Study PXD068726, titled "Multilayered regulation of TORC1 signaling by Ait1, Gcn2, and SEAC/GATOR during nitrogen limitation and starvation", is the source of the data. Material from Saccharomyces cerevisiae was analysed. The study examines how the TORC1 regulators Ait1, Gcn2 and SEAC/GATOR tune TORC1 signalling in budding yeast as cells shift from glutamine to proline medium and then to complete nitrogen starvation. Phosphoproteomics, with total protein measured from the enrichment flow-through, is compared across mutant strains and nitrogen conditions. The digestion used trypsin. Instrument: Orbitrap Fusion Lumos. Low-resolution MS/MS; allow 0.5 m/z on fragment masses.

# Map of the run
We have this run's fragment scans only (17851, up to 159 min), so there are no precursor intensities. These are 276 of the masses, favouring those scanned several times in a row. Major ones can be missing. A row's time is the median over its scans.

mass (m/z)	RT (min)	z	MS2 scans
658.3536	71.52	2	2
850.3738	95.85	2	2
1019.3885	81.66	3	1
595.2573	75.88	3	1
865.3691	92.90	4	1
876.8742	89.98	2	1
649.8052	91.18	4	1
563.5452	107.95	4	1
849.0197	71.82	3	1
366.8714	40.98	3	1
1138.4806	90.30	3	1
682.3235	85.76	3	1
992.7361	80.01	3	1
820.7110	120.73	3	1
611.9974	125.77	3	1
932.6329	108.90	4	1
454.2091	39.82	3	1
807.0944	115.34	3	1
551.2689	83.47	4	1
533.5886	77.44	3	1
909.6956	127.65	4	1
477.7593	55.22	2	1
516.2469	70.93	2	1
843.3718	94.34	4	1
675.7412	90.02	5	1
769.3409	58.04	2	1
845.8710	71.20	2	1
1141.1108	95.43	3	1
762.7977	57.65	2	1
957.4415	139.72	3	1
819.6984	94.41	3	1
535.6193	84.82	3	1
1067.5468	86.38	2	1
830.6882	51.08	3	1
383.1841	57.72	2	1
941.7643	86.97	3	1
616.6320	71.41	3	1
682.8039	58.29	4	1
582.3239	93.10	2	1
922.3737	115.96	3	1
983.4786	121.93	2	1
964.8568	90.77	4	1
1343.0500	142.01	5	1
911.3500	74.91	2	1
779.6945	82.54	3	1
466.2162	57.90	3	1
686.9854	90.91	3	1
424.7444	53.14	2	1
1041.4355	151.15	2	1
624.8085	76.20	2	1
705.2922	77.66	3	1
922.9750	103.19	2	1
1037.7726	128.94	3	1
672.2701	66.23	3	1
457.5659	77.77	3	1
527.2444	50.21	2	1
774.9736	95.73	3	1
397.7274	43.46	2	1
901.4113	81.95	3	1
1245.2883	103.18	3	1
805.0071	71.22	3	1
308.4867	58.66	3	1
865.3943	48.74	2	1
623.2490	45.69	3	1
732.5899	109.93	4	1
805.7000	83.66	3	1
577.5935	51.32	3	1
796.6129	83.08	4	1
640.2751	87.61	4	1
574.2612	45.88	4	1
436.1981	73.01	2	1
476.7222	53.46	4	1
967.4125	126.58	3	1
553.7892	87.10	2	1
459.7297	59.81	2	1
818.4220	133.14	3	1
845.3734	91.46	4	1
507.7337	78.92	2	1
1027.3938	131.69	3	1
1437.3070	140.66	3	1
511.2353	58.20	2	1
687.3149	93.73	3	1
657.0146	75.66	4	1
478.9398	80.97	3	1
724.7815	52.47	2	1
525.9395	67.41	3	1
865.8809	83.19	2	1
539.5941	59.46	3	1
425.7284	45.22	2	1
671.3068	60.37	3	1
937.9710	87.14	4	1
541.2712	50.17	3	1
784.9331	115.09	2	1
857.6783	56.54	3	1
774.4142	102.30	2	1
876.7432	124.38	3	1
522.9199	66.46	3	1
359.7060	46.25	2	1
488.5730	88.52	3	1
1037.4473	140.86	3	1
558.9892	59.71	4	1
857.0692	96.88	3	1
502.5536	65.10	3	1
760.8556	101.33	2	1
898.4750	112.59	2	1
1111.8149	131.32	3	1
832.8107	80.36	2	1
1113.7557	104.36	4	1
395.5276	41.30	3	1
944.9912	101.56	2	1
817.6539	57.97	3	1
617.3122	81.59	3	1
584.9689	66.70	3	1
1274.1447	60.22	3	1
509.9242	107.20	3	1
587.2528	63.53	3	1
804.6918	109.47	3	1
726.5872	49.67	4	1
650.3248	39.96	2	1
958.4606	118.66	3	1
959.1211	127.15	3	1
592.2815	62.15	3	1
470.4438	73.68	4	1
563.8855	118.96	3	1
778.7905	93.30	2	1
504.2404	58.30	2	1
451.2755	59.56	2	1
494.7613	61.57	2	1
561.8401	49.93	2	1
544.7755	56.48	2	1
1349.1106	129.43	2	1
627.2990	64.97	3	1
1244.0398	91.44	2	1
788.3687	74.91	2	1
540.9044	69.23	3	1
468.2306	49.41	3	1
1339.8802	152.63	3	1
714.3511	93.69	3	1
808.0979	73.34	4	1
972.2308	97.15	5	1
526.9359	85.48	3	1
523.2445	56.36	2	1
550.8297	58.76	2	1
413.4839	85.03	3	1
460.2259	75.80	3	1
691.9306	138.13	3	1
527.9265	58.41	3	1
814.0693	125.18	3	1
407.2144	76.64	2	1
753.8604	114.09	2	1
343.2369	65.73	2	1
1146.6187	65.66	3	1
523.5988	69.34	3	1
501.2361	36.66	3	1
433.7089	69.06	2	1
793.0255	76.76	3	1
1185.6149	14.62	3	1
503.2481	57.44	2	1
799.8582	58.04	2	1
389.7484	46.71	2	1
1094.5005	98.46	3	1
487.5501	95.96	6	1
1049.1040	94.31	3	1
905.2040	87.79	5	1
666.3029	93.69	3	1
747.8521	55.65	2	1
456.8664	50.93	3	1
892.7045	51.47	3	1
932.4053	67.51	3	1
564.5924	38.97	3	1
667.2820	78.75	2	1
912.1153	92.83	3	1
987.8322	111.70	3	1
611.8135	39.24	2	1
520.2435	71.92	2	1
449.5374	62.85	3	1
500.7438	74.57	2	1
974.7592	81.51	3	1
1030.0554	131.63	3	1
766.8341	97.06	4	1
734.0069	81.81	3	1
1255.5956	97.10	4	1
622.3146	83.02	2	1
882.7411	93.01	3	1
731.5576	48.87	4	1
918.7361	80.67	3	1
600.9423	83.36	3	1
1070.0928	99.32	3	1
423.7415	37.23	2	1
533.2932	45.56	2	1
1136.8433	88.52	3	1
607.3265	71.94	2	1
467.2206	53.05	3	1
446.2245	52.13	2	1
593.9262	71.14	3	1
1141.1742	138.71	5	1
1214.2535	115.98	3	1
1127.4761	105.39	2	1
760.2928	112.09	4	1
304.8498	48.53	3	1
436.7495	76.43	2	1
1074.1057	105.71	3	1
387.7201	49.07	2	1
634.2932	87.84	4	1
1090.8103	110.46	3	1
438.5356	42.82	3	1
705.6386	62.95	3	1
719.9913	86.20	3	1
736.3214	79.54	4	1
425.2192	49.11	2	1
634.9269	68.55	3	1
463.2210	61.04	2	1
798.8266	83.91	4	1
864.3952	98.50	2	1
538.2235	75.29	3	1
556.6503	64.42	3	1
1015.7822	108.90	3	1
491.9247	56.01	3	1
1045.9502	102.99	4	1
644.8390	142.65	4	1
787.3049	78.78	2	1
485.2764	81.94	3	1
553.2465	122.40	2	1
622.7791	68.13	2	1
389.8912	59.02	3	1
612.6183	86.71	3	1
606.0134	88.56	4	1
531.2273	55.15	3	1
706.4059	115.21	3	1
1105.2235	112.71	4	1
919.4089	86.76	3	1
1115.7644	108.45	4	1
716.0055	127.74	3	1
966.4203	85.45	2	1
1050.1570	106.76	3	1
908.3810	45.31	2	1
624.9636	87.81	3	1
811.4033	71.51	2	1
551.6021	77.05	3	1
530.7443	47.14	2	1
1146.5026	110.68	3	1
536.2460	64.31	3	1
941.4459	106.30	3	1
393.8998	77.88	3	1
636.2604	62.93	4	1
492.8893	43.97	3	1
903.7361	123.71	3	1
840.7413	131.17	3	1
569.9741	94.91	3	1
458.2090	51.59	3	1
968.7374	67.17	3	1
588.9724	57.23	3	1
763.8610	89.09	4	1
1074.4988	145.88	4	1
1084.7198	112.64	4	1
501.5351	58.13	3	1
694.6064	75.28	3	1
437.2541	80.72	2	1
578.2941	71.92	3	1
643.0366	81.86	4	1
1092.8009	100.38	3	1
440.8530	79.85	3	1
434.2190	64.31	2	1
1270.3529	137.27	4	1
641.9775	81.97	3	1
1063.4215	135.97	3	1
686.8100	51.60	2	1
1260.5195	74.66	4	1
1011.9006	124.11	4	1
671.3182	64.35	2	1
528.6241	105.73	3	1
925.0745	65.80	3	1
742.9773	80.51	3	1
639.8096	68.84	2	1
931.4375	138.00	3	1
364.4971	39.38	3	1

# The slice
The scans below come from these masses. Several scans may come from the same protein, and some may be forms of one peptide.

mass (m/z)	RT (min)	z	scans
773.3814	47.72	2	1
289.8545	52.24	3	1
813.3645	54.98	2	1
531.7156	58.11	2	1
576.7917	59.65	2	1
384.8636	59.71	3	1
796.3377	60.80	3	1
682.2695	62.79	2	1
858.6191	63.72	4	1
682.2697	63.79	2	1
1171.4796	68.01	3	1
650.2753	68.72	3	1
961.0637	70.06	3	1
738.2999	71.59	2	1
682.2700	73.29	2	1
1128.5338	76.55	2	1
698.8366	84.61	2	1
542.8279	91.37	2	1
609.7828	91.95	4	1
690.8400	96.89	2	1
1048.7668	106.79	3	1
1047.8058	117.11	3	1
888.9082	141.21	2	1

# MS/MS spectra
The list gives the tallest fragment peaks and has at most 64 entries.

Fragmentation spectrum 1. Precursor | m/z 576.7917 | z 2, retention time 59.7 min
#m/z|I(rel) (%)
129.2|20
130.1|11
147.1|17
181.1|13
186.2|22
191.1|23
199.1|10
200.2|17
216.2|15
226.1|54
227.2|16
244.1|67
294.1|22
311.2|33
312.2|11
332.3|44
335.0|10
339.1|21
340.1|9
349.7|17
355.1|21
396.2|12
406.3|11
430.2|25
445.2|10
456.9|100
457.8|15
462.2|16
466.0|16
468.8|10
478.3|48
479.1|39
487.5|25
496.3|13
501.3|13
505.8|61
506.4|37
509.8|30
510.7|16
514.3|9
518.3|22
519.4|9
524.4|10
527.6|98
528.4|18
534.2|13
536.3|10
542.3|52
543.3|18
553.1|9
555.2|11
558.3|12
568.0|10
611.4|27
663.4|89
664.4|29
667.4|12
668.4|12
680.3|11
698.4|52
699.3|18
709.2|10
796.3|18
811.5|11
Interpretation: ENISS[+79.9663]PLGKK
Assignment confidence: 0.98
Source protein: Serine/threonine-protein phosphatase 4 regulatory subunit 2 (PSY4, P38193)
Annotation:
147.1: y1+
332.3: y3+
445.2: y4+
542.3: y5+
709.2: y6+
796.3: y7+
244.1: b2+
698.4: y7-H3PO4+
811.5: y8-H3PO4+
226.1: b2-H2O+
339.1: b3-H2O+
216.2: a2+
611.4: y6-H3PO4+ or b5+
527.6: p-H3PO4++
568.0: p-H2O++
543.3: y5+ 13C
699.3: y7-H3PO4+ 13C

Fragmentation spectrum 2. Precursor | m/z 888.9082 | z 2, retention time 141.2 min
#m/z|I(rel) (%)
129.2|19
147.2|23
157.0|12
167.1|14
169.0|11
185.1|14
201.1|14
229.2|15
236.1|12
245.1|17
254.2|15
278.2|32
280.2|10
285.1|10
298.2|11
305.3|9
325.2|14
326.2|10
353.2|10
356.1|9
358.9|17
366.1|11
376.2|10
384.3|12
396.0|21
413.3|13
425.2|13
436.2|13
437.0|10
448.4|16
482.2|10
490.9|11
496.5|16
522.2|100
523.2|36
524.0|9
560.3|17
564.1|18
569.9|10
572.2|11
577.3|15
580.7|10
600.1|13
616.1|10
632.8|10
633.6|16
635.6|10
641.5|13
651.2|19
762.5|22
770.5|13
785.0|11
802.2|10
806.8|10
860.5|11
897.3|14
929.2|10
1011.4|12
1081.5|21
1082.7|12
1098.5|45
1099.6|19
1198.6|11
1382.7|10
Interpretation: VES[+79.9663]PSVSNFVEPFMK
Assignment confidence: 0.98
Source protein: Saccharolysin (PRD1, P25375)
Annotation:
147.2: y1+
278.2: y2+
425.2: y3+
522.2: y4+
897.3: y7+
1011.4: y8+
1098.5: y9+
229.2: b2+
396.0: b3+
1081.5: y9-NH3+
298.2: b3-H3PO4+
482.2: b5-H3PO4+
201.1: a2+
651.2: y5+ or a6+
523.2: y4+ 13C
1082.7: y9-NH3+ 13C
1099.6: y9+ 13C

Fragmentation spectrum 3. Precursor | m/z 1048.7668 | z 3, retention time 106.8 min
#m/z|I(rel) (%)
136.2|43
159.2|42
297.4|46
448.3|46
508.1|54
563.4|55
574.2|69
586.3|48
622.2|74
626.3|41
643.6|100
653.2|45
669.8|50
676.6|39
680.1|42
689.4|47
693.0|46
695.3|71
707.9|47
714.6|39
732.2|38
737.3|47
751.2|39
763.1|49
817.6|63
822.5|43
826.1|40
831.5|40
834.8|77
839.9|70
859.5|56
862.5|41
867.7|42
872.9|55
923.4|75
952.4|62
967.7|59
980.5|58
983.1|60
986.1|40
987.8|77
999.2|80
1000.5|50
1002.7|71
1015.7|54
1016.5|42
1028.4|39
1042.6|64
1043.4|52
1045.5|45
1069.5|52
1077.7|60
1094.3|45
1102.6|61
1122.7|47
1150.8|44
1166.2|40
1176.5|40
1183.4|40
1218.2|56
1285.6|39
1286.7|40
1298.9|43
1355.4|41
Interpretation: no confident match

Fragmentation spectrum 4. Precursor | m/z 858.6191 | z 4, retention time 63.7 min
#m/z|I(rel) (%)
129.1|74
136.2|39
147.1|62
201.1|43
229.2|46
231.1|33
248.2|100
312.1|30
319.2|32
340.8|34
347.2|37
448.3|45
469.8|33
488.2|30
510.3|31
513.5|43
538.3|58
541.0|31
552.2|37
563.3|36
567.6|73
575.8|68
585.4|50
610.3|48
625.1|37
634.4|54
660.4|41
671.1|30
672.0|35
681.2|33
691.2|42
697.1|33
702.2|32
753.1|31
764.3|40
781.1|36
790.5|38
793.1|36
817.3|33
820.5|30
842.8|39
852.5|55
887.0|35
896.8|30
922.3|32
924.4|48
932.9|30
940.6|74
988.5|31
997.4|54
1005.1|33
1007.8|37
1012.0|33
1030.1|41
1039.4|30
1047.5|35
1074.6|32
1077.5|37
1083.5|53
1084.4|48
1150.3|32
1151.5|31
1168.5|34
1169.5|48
Interpretation: EVDEHSNENNVATLNNEEDGGSAGEEKDEGDK
Assignment confidence: 0.99
Source protein: ULP1-interacting protein 4 (UIP4, Q08926)
Annotation:
147.1: y1+
319.2: y3+
448.3: y4+
563.3: y5+
820.5: y7+
1077.5: y10+
940.6: y18++
1047.5: y20++
229.2: b2+
610.3: b5+
1168.5: b10+
634.4: b11++
201.1: a2+

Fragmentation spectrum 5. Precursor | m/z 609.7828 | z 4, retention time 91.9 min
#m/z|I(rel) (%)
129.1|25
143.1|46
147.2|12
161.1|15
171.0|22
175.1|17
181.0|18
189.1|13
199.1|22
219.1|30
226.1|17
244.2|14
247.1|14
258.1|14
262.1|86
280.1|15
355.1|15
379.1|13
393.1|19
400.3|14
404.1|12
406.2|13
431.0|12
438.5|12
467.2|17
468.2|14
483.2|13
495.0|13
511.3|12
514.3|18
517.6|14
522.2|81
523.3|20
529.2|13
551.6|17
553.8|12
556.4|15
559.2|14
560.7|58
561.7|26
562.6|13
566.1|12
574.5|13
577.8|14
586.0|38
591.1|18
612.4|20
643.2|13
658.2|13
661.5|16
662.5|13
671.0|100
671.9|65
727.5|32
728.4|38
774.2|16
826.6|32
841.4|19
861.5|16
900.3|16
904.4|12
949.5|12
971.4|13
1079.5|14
Interpretation: STM[+15.9949]GPQS[+79.9663]PTLGILEEERHDSR
Assignment confidence: 0.95
Source protein: Transcription factor MBP1 (MBP1, P39678)
Annotation:
175.1: y1+
262.1: y2+
514.3: y4+
400.3: y6++
529.2: y8++
671.0: y11++
727.5: y12++
826.6: y14++
189.1: b2+
393.1: b4+
244.2: y2-H2O+
171.0: b2-H2O+
161.1: a2+

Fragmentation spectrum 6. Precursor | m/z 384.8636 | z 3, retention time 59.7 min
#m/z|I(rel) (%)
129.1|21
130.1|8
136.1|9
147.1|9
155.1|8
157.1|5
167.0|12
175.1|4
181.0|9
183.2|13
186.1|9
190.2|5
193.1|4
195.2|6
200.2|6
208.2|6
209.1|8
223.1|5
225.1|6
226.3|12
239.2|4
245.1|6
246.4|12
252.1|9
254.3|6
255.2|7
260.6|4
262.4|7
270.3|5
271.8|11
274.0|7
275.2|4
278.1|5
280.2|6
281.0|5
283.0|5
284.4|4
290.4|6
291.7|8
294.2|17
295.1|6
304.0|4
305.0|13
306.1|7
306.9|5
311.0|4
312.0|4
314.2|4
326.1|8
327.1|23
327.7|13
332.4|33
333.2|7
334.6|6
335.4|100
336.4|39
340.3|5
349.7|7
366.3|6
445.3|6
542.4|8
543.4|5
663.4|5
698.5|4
Same neutral mass as scan 1, at another charge and at about the same time. The peaks in common include that scan's y1+, y3+, y4+ and y5+.
Interpretation: ENISS[+79.9663]PLGKK
Assignment confidence: 0.60
Close rivals: ENIS[+79.9663]SPLGKK, probability 0.40
Localization is not certain.
Source protein: Serine/threonine-protein phosphatase 4 regulatory subunit 2 (PSY4, P38193)
Annotation, taking the likeliest candidate:
147.1: y1+
332.4: y3+
445.3: y4+
542.4: y5+
271.8: y5++
129.1: y1-H2O+

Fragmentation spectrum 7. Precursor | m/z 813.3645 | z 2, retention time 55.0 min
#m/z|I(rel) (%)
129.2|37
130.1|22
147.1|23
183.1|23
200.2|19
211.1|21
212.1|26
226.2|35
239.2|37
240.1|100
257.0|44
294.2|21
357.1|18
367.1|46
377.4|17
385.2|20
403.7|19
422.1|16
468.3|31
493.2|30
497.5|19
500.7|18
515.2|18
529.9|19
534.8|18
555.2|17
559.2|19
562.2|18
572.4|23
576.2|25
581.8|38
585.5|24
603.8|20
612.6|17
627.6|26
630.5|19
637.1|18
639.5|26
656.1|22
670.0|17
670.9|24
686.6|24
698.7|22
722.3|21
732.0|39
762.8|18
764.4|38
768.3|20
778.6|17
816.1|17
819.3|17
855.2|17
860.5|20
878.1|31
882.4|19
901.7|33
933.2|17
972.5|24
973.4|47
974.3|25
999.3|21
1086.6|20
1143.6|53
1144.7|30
Interpretation: QQQPQQNNS[+79.9663]AQFK
Assignment confidence: 0.99
Source protein: Transcription factor MBP1 (MBP1, P39678)
Annotation:
147.1: y1+
294.2: y2+
422.1: y3+
493.2: y4+
257.0: b2+
385.2: b3+
129.2: y1-H2O+
562.2: y5-H3PO4+
999.3: y8-NH3+
1143.6: y10-H3PO4+
239.2: b2-H2O+
240.1: b2-NH3+
367.1: b3-H2O+
357.1: a3+
764.4: p-H3PO4++
1144.7: y10-H3PO4+ 13C

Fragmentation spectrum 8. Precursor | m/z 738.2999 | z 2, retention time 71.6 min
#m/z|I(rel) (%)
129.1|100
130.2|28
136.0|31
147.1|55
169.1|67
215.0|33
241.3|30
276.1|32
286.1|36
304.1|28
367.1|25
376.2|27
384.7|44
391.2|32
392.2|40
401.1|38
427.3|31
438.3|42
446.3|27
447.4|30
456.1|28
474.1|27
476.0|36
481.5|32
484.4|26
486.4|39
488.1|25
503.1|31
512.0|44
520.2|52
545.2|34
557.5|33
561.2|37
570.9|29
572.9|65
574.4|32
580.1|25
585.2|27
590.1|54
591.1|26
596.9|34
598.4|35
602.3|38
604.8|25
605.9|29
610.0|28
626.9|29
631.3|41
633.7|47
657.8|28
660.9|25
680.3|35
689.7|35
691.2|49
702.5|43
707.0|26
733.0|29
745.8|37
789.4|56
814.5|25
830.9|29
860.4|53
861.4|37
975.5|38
Interpretation: VDTSDAS[+79.9663]LSEDEK
Assignment confidence: 0.70
Close rivals: VDTSDASLS[+79.9663]EDEK, probability 0.10; VDTS[+79.9663]DASLSEDEK, probability 0.05
Localization is not certain.
Source protein: DNA mismatch repair protein MLH1 (MLH1, P38920)
Annotation, taking the likeliest candidate:
147.1: y1+
276.1: y2+
391.2: y3+
520.2: y4+
631.3: y11++
215.0: b2+
129.1: y1-H2O+
789.4: y7-H3PO4+
860.4: y8-H3PO4+
975.5: y9-H3PO4+
689.7: p-H3PO4++
861.4: y8-H3PO4+ 13C

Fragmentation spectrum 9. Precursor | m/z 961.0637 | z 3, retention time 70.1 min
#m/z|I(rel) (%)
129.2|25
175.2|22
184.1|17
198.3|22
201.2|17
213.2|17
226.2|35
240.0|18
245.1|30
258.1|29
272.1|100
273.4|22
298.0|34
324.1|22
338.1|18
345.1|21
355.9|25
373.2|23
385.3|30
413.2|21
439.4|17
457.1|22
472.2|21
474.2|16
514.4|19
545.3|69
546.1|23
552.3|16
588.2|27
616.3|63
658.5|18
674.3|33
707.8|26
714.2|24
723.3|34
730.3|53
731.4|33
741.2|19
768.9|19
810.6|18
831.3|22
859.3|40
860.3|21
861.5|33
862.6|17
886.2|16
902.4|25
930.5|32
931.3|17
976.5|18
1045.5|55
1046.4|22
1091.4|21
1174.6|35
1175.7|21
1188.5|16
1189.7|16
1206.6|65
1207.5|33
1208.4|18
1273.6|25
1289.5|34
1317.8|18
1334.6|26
Interpretation: none found

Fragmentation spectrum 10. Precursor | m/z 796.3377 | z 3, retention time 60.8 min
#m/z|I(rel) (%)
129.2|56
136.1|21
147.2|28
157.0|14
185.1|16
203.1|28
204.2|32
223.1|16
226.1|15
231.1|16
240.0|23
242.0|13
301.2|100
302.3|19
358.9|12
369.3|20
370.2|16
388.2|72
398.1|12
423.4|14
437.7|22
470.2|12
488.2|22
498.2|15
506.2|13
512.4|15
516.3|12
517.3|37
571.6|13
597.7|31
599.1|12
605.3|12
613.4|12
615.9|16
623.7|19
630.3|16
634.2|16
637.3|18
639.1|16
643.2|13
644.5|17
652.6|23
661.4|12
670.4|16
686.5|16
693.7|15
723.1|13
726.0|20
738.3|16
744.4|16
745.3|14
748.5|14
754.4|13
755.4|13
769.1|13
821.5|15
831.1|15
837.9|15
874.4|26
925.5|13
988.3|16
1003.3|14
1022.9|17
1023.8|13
Interpretation: TEKEEQEQES[+79.9663]TDENLESPGK
Assignment confidence: 0.75
Close rivals: TEKEEQEQEST[+79.9663]DENLESPGK, probability 0.25
Localization is not certain.
Source protein: DNA repair protein RAD1 (RAD1, P06777)
Annotation, taking the likeliest candidate:
147.2: y1+
204.2: y2+
301.2: y3+
388.2: y4+
517.3: y5+
630.3: y6+
744.4: y7+
231.1: b2+
488.2: b4+
874.4: b7+
129.2: y1-H2O+
613.4: y6-NH3+
644.5: y12-H3PO4++
470.2: b4-H2O+
203.1: a2+
437.7: b7++ or y8++

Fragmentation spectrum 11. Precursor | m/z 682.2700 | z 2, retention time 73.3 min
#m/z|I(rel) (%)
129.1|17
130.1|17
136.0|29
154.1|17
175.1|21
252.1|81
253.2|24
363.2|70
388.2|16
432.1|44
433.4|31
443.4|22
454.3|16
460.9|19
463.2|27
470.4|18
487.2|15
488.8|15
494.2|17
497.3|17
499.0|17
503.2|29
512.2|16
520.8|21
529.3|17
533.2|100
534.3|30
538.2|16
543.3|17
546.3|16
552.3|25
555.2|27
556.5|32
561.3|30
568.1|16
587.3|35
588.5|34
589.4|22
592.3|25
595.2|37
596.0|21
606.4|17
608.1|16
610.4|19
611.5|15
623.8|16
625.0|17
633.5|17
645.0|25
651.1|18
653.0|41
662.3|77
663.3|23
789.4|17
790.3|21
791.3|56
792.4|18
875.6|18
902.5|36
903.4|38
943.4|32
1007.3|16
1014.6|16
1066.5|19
Interpretation: GSNS[+79.9663]M[+15.9949]EEGLSTR
Assignment confidence: 0.95
Source protein: Vacuolar membrane protease (PFF1, P38244) (or a close relative)
Annotation:
175.1: y1+
363.2: y3+
533.2: y5+
662.3: y6+
791.3: y7+
610.4: y10++
1007.3: y9-H3PO4+
561.3: y10-H3PO4++
555.2: b5-H2O+
790.3: b8-H3PO4+
903.4: b9-H3PO4+
633.5: p-H3PO4++
534.3: y5+ 13C
663.3: y6+ 13C
792.4: y7+ 13C

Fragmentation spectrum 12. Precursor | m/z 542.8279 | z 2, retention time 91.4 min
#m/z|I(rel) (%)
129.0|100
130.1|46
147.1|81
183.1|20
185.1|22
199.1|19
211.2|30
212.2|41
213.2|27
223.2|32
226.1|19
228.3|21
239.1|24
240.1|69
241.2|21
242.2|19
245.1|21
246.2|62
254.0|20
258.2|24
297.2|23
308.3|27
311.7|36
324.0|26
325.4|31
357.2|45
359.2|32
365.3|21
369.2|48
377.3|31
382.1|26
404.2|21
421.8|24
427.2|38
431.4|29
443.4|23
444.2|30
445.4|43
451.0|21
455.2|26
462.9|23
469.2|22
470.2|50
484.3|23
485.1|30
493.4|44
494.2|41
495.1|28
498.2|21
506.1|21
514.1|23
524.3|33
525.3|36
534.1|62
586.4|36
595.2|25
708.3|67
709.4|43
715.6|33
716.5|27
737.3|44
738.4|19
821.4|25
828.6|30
Interpretation: QQLENLLVK
Assignment confidence: 0.95
Source protein: Eukaryotic translation initiation factor 3 subunit A (RPG1, P38249)
Annotation:
147.1: y1+
246.2: y2+
359.2: y3+
586.4: y5+
715.6: y6+
828.6: y7+
239.1: b2-H2O+
240.1: b2-NH3+
595.2: b5-H2O+
708.3: b6-H2O+
821.4: b7-H2O+
534.1: p-H2O++

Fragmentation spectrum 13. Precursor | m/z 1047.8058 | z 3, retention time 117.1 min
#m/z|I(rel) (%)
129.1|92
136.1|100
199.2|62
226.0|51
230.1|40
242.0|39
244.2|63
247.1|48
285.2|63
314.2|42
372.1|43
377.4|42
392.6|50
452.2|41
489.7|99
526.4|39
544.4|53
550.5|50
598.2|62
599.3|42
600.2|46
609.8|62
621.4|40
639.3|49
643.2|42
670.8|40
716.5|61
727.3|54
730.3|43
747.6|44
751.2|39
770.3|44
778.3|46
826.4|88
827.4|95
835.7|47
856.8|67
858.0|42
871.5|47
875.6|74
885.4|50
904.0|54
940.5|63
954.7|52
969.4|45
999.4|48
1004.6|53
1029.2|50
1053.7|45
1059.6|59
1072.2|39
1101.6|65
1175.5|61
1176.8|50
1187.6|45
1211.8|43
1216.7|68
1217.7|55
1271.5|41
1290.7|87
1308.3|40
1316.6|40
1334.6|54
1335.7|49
Interpretation: RKPTDLDNFEYDESPSFTNMDLTT[+79.9663]PK
Assignment confidence: 0.90
Close rivals: RKPTDLDNFEYDESPSFTNMDLT[+79.9663]TPK, probability 0.10
Localization is not certain.
Source protein: Serine/threonine-protein phosphatase 4 regulatory subunit 2 (PSY4, P38193)
Annotation, taking the likeliest candidate:
244.2: y2+
639.3: y5+
885.4: y7+
999.4: y8+
1334.6: y11+
1101.6: y18++
285.2: b2+
826.4: b7+
940.5: b8+
544.4: b9++
1216.7: b10+
1072.2: b18++
129.1: a1+ or y1-H2O+
136.1: immonium Y
1217.7: b10+ 13C
1335.7: y11+ 13C

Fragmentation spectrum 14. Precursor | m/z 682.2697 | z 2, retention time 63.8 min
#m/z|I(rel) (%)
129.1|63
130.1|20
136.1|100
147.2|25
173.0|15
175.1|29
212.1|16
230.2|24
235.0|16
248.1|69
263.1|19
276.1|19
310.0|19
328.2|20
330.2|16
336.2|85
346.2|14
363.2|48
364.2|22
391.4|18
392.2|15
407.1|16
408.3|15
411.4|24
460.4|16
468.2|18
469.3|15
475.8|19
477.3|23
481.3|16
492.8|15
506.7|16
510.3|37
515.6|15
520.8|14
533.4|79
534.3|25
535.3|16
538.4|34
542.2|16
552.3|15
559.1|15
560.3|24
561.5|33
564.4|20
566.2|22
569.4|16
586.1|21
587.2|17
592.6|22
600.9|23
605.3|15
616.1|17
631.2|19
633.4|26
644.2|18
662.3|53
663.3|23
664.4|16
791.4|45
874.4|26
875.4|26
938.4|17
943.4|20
Same precursor as scan 11, but 9 min earlier. Recurring here: that scan's y1+, y3+, y5+, y6+ and y7+.
Interpretation: GSNS[+79.9663]M[+15.9949]EEGLSTR
Assignment confidence: 0.55
Close rivals: GS[+79.9663]NSM[+15.9949]EEGLSTR, probability 0.45
Localization is not certain.
Source protein: Vacuolar membrane protease (PFF1, P38244) (or a close relative)
Annotation, taking the likeliest candidate:
175.1: y1+
276.1: y2+
363.2: y3+
533.4: y5+
662.3: y6+
791.4: y7+
938.4: y8+
346.2: y3-NH3+
561.5: y10-H3PO4++
328.2: b4-H3PO4+
633.4: p-H3PO4++
534.3: y5+ 13C
663.3: y6+ 13C

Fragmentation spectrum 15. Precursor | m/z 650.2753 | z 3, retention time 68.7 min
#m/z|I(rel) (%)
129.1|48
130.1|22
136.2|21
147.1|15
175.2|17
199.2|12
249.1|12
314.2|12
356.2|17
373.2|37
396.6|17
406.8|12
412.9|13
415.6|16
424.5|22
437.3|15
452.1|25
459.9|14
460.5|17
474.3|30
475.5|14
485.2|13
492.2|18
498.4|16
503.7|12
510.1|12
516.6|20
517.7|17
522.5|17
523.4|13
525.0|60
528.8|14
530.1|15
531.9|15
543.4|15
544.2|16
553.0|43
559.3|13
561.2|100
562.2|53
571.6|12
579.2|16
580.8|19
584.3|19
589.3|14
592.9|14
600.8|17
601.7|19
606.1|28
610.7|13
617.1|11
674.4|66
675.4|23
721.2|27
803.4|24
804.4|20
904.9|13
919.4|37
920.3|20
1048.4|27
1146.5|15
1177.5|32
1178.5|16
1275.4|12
Interpretation: GRYDNDT[+79.9663]DEEISTPTR
Assignment confidence: 0.99
Source protein: Mitosis inhibitor protein kinase SWE1 (SWE1, P32944)
Annotation:
175.2: y1+
373.2: y3+
474.3: y4+
561.2: y5+
674.4: y6+
803.4: y7+
492.2: b4+
721.2: b6+
1146.5: b9+
1275.4: b10+
356.2: y3-NH3+
544.2: y5-NH3+
919.4: b8-H3PO4+
1048.4: b9-H3PO4+
1177.5: b10-H3PO4+
589.3: b10-H3PO4++ or b5-NH3+
136.2: immonium Y
675.4: y6+ 13C
920.3: b8-H3PO4+ 13C
1178.5: b10-H3PO4+ 13C

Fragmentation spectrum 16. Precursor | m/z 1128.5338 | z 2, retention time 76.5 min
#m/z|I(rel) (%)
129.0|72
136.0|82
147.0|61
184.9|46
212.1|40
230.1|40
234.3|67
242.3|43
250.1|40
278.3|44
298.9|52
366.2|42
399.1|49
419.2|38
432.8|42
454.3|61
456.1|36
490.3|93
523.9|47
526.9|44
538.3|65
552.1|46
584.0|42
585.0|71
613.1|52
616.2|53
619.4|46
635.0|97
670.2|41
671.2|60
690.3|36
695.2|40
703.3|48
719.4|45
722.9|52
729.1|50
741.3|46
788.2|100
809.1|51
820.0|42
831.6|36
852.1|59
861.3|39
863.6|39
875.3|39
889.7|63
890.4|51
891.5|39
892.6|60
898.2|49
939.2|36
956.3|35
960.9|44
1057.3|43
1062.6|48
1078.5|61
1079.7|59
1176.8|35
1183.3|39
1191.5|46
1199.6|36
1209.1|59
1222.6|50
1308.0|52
Interpretation: KTAGLLSPTEENETT[+79.9663]NAGQSK
Assignment confidence: 0.50
Close rivals: KTAGLLSPTEENET[+79.9663]TNAGQSK, probability 0.30
Localization is not certain.
Source protein: Transcription factor tau 55 kDa subunit (TFC7, Q12415), if the peptide is right
Annotation, taking the likeliest candidate:
147.0: y1+
234.3: y2+
419.2: y4+
490.3: y5+
230.1: b2+
212.1: b2-H2O+
454.3: b5-NH3+

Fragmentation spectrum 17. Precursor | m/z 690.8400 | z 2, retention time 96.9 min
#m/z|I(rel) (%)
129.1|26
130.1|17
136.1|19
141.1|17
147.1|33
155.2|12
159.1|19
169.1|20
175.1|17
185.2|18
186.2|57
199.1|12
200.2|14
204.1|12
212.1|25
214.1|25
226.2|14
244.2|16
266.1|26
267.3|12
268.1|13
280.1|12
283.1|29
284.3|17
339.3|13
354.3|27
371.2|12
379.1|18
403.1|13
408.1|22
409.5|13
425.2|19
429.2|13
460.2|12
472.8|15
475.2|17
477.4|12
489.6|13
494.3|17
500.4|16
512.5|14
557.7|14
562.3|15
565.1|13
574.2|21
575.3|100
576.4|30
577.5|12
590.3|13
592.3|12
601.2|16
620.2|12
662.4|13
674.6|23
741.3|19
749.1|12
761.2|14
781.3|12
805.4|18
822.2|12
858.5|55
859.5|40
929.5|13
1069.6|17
Interpretation: NVS[+79.9663]AAPSVPVTMK
Assignment confidence: 0.99
Source protein: Paxillin-like protein 1 (PXL1, P36166)
Annotation:
147.1: y1+
379.1: y3+
575.3: y5+
858.5: y8+
929.5: y9+
214.1: b2+
620.2: b6+
129.1: y1-H2O+
1069.6: y11-H3PO4+
283.1: b3-H3PO4+
425.2: b5-H3PO4+
805.4: b9-H3PO4+
186.2: a2+
576.4: y5+ 13C

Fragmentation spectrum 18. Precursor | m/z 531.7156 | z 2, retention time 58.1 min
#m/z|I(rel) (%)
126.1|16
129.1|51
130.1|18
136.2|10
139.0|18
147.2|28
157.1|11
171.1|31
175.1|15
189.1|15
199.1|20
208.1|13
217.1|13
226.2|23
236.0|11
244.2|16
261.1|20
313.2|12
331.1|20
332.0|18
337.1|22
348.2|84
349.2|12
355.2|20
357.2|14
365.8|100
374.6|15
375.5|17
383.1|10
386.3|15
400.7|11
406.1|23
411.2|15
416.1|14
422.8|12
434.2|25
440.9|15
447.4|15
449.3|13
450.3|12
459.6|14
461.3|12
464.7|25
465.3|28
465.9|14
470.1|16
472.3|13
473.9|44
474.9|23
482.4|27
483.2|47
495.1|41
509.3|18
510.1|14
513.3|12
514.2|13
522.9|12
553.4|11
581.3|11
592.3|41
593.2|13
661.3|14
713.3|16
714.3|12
Interpretation: ESSS[+79.9663]PFSNK
Assignment confidence: 0.70
Close rivals: ESS[+79.9663]SPFSNK, probability 0.25
Localization is not certain.
Source protein: Protein GAT2 (GAT2, P40209)
Annotation, taking the likeliest candidate:
147.2: y1+
261.1: y2+
348.2: y3+
495.1: y4+
592.3: y5+
217.1: b2+
129.1: y1-H2O+
661.3: y6-H3PO4+
199.1: b2-H2O+
470.1: b5-H3PO4+
189.1: a2+
483.2: p-H3PO4++
522.9: p-H2O++
593.2: y5+ 13C

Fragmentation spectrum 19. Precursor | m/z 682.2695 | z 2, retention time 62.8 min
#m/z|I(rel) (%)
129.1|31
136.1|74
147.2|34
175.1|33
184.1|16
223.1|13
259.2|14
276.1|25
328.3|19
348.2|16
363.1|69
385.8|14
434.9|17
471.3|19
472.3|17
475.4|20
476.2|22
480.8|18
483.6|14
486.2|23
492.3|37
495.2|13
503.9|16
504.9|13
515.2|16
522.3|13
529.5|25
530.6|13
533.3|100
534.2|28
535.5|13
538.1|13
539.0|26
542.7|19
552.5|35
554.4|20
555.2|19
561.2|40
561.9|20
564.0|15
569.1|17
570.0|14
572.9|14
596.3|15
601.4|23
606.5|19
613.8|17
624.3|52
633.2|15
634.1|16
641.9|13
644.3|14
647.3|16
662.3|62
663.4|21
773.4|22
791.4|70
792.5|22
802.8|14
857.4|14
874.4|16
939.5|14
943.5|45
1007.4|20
Same precursor as scan 11, but 11 min earlier. The peaks in common include that scan's y1+, y3+, y5+, y6+ and y7+.
Interpretation: GSNS[+79.9663]M[+15.9949]EEGLSTR
Assignment confidence: 0.95
Source protein: Vacuolar membrane protease (PFF1, P38244) (or a close relative)
Annotation:
175.1: y1+
276.1: y2+
363.1: y3+
476.2: y4+
533.3: y5+
662.3: y6+
791.4: y7+
259.2: b3+
515.2: y5-H2O+
644.3: y6-H2O+
1007.4: y9-H3PO4+
561.2: y10-H3PO4++
633.2: p-H3PO4++
534.2: y5+ 13C
663.4: y6+ 13C
792.5: y7+ 13C

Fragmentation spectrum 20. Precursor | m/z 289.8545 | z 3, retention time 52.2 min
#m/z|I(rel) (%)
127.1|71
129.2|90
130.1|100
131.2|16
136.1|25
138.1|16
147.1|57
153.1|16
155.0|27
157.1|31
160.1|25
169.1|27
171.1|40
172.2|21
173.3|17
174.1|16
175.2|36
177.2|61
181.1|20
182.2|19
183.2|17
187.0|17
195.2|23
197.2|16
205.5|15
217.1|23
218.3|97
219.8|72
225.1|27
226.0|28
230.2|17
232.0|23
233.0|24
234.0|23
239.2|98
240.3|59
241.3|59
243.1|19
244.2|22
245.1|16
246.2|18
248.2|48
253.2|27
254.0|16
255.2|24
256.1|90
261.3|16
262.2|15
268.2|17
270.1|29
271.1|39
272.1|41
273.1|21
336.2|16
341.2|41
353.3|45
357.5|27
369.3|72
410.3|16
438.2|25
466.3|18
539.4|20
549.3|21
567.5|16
Interpretation: GPVRLPTK
Assignment confidence: 0.99
Source protein: Small ribosomal subunit protein uS10 (RPS20, P38701)
Annotation:
147.1: y1+
248.2: y2+
357.5: y6++
271.1: y7+++
155.0: b2+
410.3: b4+
129.2: y1-H2O+
127.1: a2+

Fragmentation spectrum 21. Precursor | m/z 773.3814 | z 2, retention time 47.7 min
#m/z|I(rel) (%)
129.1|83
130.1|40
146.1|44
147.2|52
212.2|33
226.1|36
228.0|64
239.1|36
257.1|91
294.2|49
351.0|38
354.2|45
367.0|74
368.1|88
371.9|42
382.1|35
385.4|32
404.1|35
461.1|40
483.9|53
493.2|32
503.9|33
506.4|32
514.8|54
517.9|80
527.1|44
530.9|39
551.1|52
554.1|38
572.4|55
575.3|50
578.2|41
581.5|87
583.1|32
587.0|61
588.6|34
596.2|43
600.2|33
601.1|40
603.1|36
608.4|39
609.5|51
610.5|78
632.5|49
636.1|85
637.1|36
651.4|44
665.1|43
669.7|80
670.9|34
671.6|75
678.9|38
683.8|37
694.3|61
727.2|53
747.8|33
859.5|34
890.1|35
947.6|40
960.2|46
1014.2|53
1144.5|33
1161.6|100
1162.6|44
Compared with scan 7, the neutral mass is about 79.97 Da lighter. The peaks in common include scan 7's b2+, b3+, y1+, y2+ and y4+.
Interpretation: QQQPQQNNSAQFK
Assignment confidence: 0.99
Source protein: Transcription factor MBP1 (MBP1, P39678)
Annotation:
147.2: y1+
294.2: y2+
493.2: y4+
694.3: y6+
1161.6: y10+
581.5: y10++
257.1: b2+
385.4: b3+
610.5: b5+
239.1: b2-H2O+
1162.6: y10+ 13C

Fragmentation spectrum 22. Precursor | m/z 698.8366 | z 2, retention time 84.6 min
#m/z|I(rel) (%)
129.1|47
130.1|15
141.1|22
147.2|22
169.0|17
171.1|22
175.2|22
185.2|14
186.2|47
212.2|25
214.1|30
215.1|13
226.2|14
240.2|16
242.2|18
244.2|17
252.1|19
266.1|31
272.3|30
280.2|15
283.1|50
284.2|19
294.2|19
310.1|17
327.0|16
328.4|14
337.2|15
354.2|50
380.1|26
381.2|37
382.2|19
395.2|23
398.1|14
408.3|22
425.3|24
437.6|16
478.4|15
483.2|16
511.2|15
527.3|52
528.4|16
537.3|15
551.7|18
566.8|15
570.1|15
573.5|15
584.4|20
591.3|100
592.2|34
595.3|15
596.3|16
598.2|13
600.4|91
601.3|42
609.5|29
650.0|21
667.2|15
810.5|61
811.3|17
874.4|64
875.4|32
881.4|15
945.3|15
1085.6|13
Compared with scan 17, this peptide measures about 15.99 Da heavier. Recurring here: that scan's b2+ and y1+. Shifted by that mass: scan 17's y3+ to 395.2, y5+ to 591.3, y8+ to 874.4.
Interpretation: NVS[+79.9663]AAPSVPVTM[+15.9949]K
Assignment confidence: 0.99
Source protein: Paxillin-like protein 1 (PXL1, P36166)
Annotation:
147.2: y1+
294.2: y2+
395.2: y3+
591.3: y5+
874.4: y8+
214.1: b2+
381.2: b3+
129.1: y1-H2O+
1085.6: y11-H3PO4+
283.1: b3-H3PO4+
354.2: b4-H3PO4+
425.3: b5-H3PO4+
186.2: a2+
650.0: p-H3PO4++
592.2: y5+ 13C
875.4: y8+ 13C

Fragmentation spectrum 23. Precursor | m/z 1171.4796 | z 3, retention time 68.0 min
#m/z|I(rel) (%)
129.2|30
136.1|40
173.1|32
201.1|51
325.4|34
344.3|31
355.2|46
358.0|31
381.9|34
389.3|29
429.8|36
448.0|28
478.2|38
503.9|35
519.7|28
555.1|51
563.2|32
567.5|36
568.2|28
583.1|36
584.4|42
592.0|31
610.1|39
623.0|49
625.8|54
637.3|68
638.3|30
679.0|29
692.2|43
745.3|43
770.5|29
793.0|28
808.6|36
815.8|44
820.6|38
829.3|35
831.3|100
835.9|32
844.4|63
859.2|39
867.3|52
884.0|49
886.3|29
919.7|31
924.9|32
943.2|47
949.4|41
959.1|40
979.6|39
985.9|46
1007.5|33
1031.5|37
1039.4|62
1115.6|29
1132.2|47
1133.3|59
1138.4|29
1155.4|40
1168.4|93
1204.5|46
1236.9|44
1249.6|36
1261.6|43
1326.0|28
Interpretation: EVDEHSNENNVATLNNEEDGGS[+79.9663]AGEEKDEGDK at M+1
Assignment confidence: 0.55
Close rivals: EVDEHSNENNVAT[+79.9663]LNNEEDGGSAGEEKDEGDK at M+1, probability 0.25; EVDEHS[+79.9663]NENNVATLNNEEDGGSAGEEKDEGDK at M+1, probability 0.05
Localization is not certain.
Source protein: ULP1-interacting protein 4 (UIP4, Q08926)
Annotation, taking the likeliest candidate:
448.0: y4+
563.2: y5+
820.6: y7+
949.4: y8+
344.3: b3+
610.1: b5+
1168.4: b10+
129.2: y1-H2O+
1204.5: b23-H3PO4++
201.1: a2+
1138.4: p-H3PO4+++

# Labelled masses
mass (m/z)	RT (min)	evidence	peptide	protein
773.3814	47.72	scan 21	QQQPQQNNSAQFK	MBP1
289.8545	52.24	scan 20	GPVRLPTK	RPS20
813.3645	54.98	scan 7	QQQPQQNNS[+79.9663]AQFK	MBP1
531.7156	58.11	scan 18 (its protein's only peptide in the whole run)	ESSS[+79.9663]PFSNK (site uncertain)	GAT2 (rests on one peptide)
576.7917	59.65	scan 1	ENISS[+79.9663]PLGKK	PSY4
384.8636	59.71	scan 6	ENISS[+79.9663]PLGKK (site uncertain)	PSY4
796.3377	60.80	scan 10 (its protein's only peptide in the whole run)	TEKEEQEQES[+79.9663]TDENLESPGK (site uncertain)	RAD1 (rests on one peptide)
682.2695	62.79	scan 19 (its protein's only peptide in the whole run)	GSNS[+79.9663]M[+15.9949]EEGLSTR	PFF1 (or a close relative) (rests on one peptide)
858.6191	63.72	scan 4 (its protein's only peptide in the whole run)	EVDEHSNENNVATLNNEEDGGSAGEEKDEGDK	UIP4 (rests on one peptide)
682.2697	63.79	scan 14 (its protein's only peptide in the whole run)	GSNS[+79.9663]M[+15.9949]EEGLSTR (site uncertain)	PFF1 (or a close relative) (rests on one peptide)
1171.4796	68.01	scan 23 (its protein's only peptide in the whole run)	EVDEHSNENNVATLNNEEDGGS[+79.9663]AGEEKDEGDK at M+1 (site uncertain)	UIP4 (rests on one peptide)
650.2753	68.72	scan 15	GRYDNDT[+79.9663]DEEISTPTR	SWE1
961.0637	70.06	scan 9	unlabelled	-
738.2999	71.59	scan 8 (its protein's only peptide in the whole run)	VDTSDAS[+79.9663]LSEDEK (site uncertain)	MLH1 (rests on one peptide)
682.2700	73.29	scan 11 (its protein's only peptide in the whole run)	GSNS[+79.9663]M[+15.9949]EEGLSTR	PFF1 (or a close relative) (rests on one peptide)
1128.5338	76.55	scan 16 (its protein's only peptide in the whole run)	KTAGLLSPTEENETT[+79.9663]NAGQSK (only a guess)	TFC7, if the peptide is right (rests on one peptide)
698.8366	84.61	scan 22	NVS[+79.9663]AAPSVPVTM[+15.9949]K	PXL1
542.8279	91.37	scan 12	QQLENLLVK	RPG1
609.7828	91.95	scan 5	STM[+15.9949]GPQS[+79.9663]PTLGILEEERHDSR	MBP1
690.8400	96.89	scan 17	NVS[+79.9663]AAPSVPVTMK	PXL1
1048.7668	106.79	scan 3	unlabelled	-
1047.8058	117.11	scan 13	RKPTDLDNFEYDESPSFTNMDLTT[+79.9663]PK (site uncertain)	PSY4
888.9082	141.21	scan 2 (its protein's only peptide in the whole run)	VES[+79.9663]PSVSNFVEPFMK	PRD1 (rests on one peptide)

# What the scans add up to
- Scans 1, 6 and 13: 2 peptides of Serine/threonine-protein phosphatase 4 regulatory subunit 2 (PSY4, P38193). These scans cover residues 324-349 and 430-439 of its 441 residues.
- Scans 5, 7 and 21: 2 peptides of Transcription factor MBP1 (MBP1, P39678). These scans cover residues 215-248 of its 833 residues.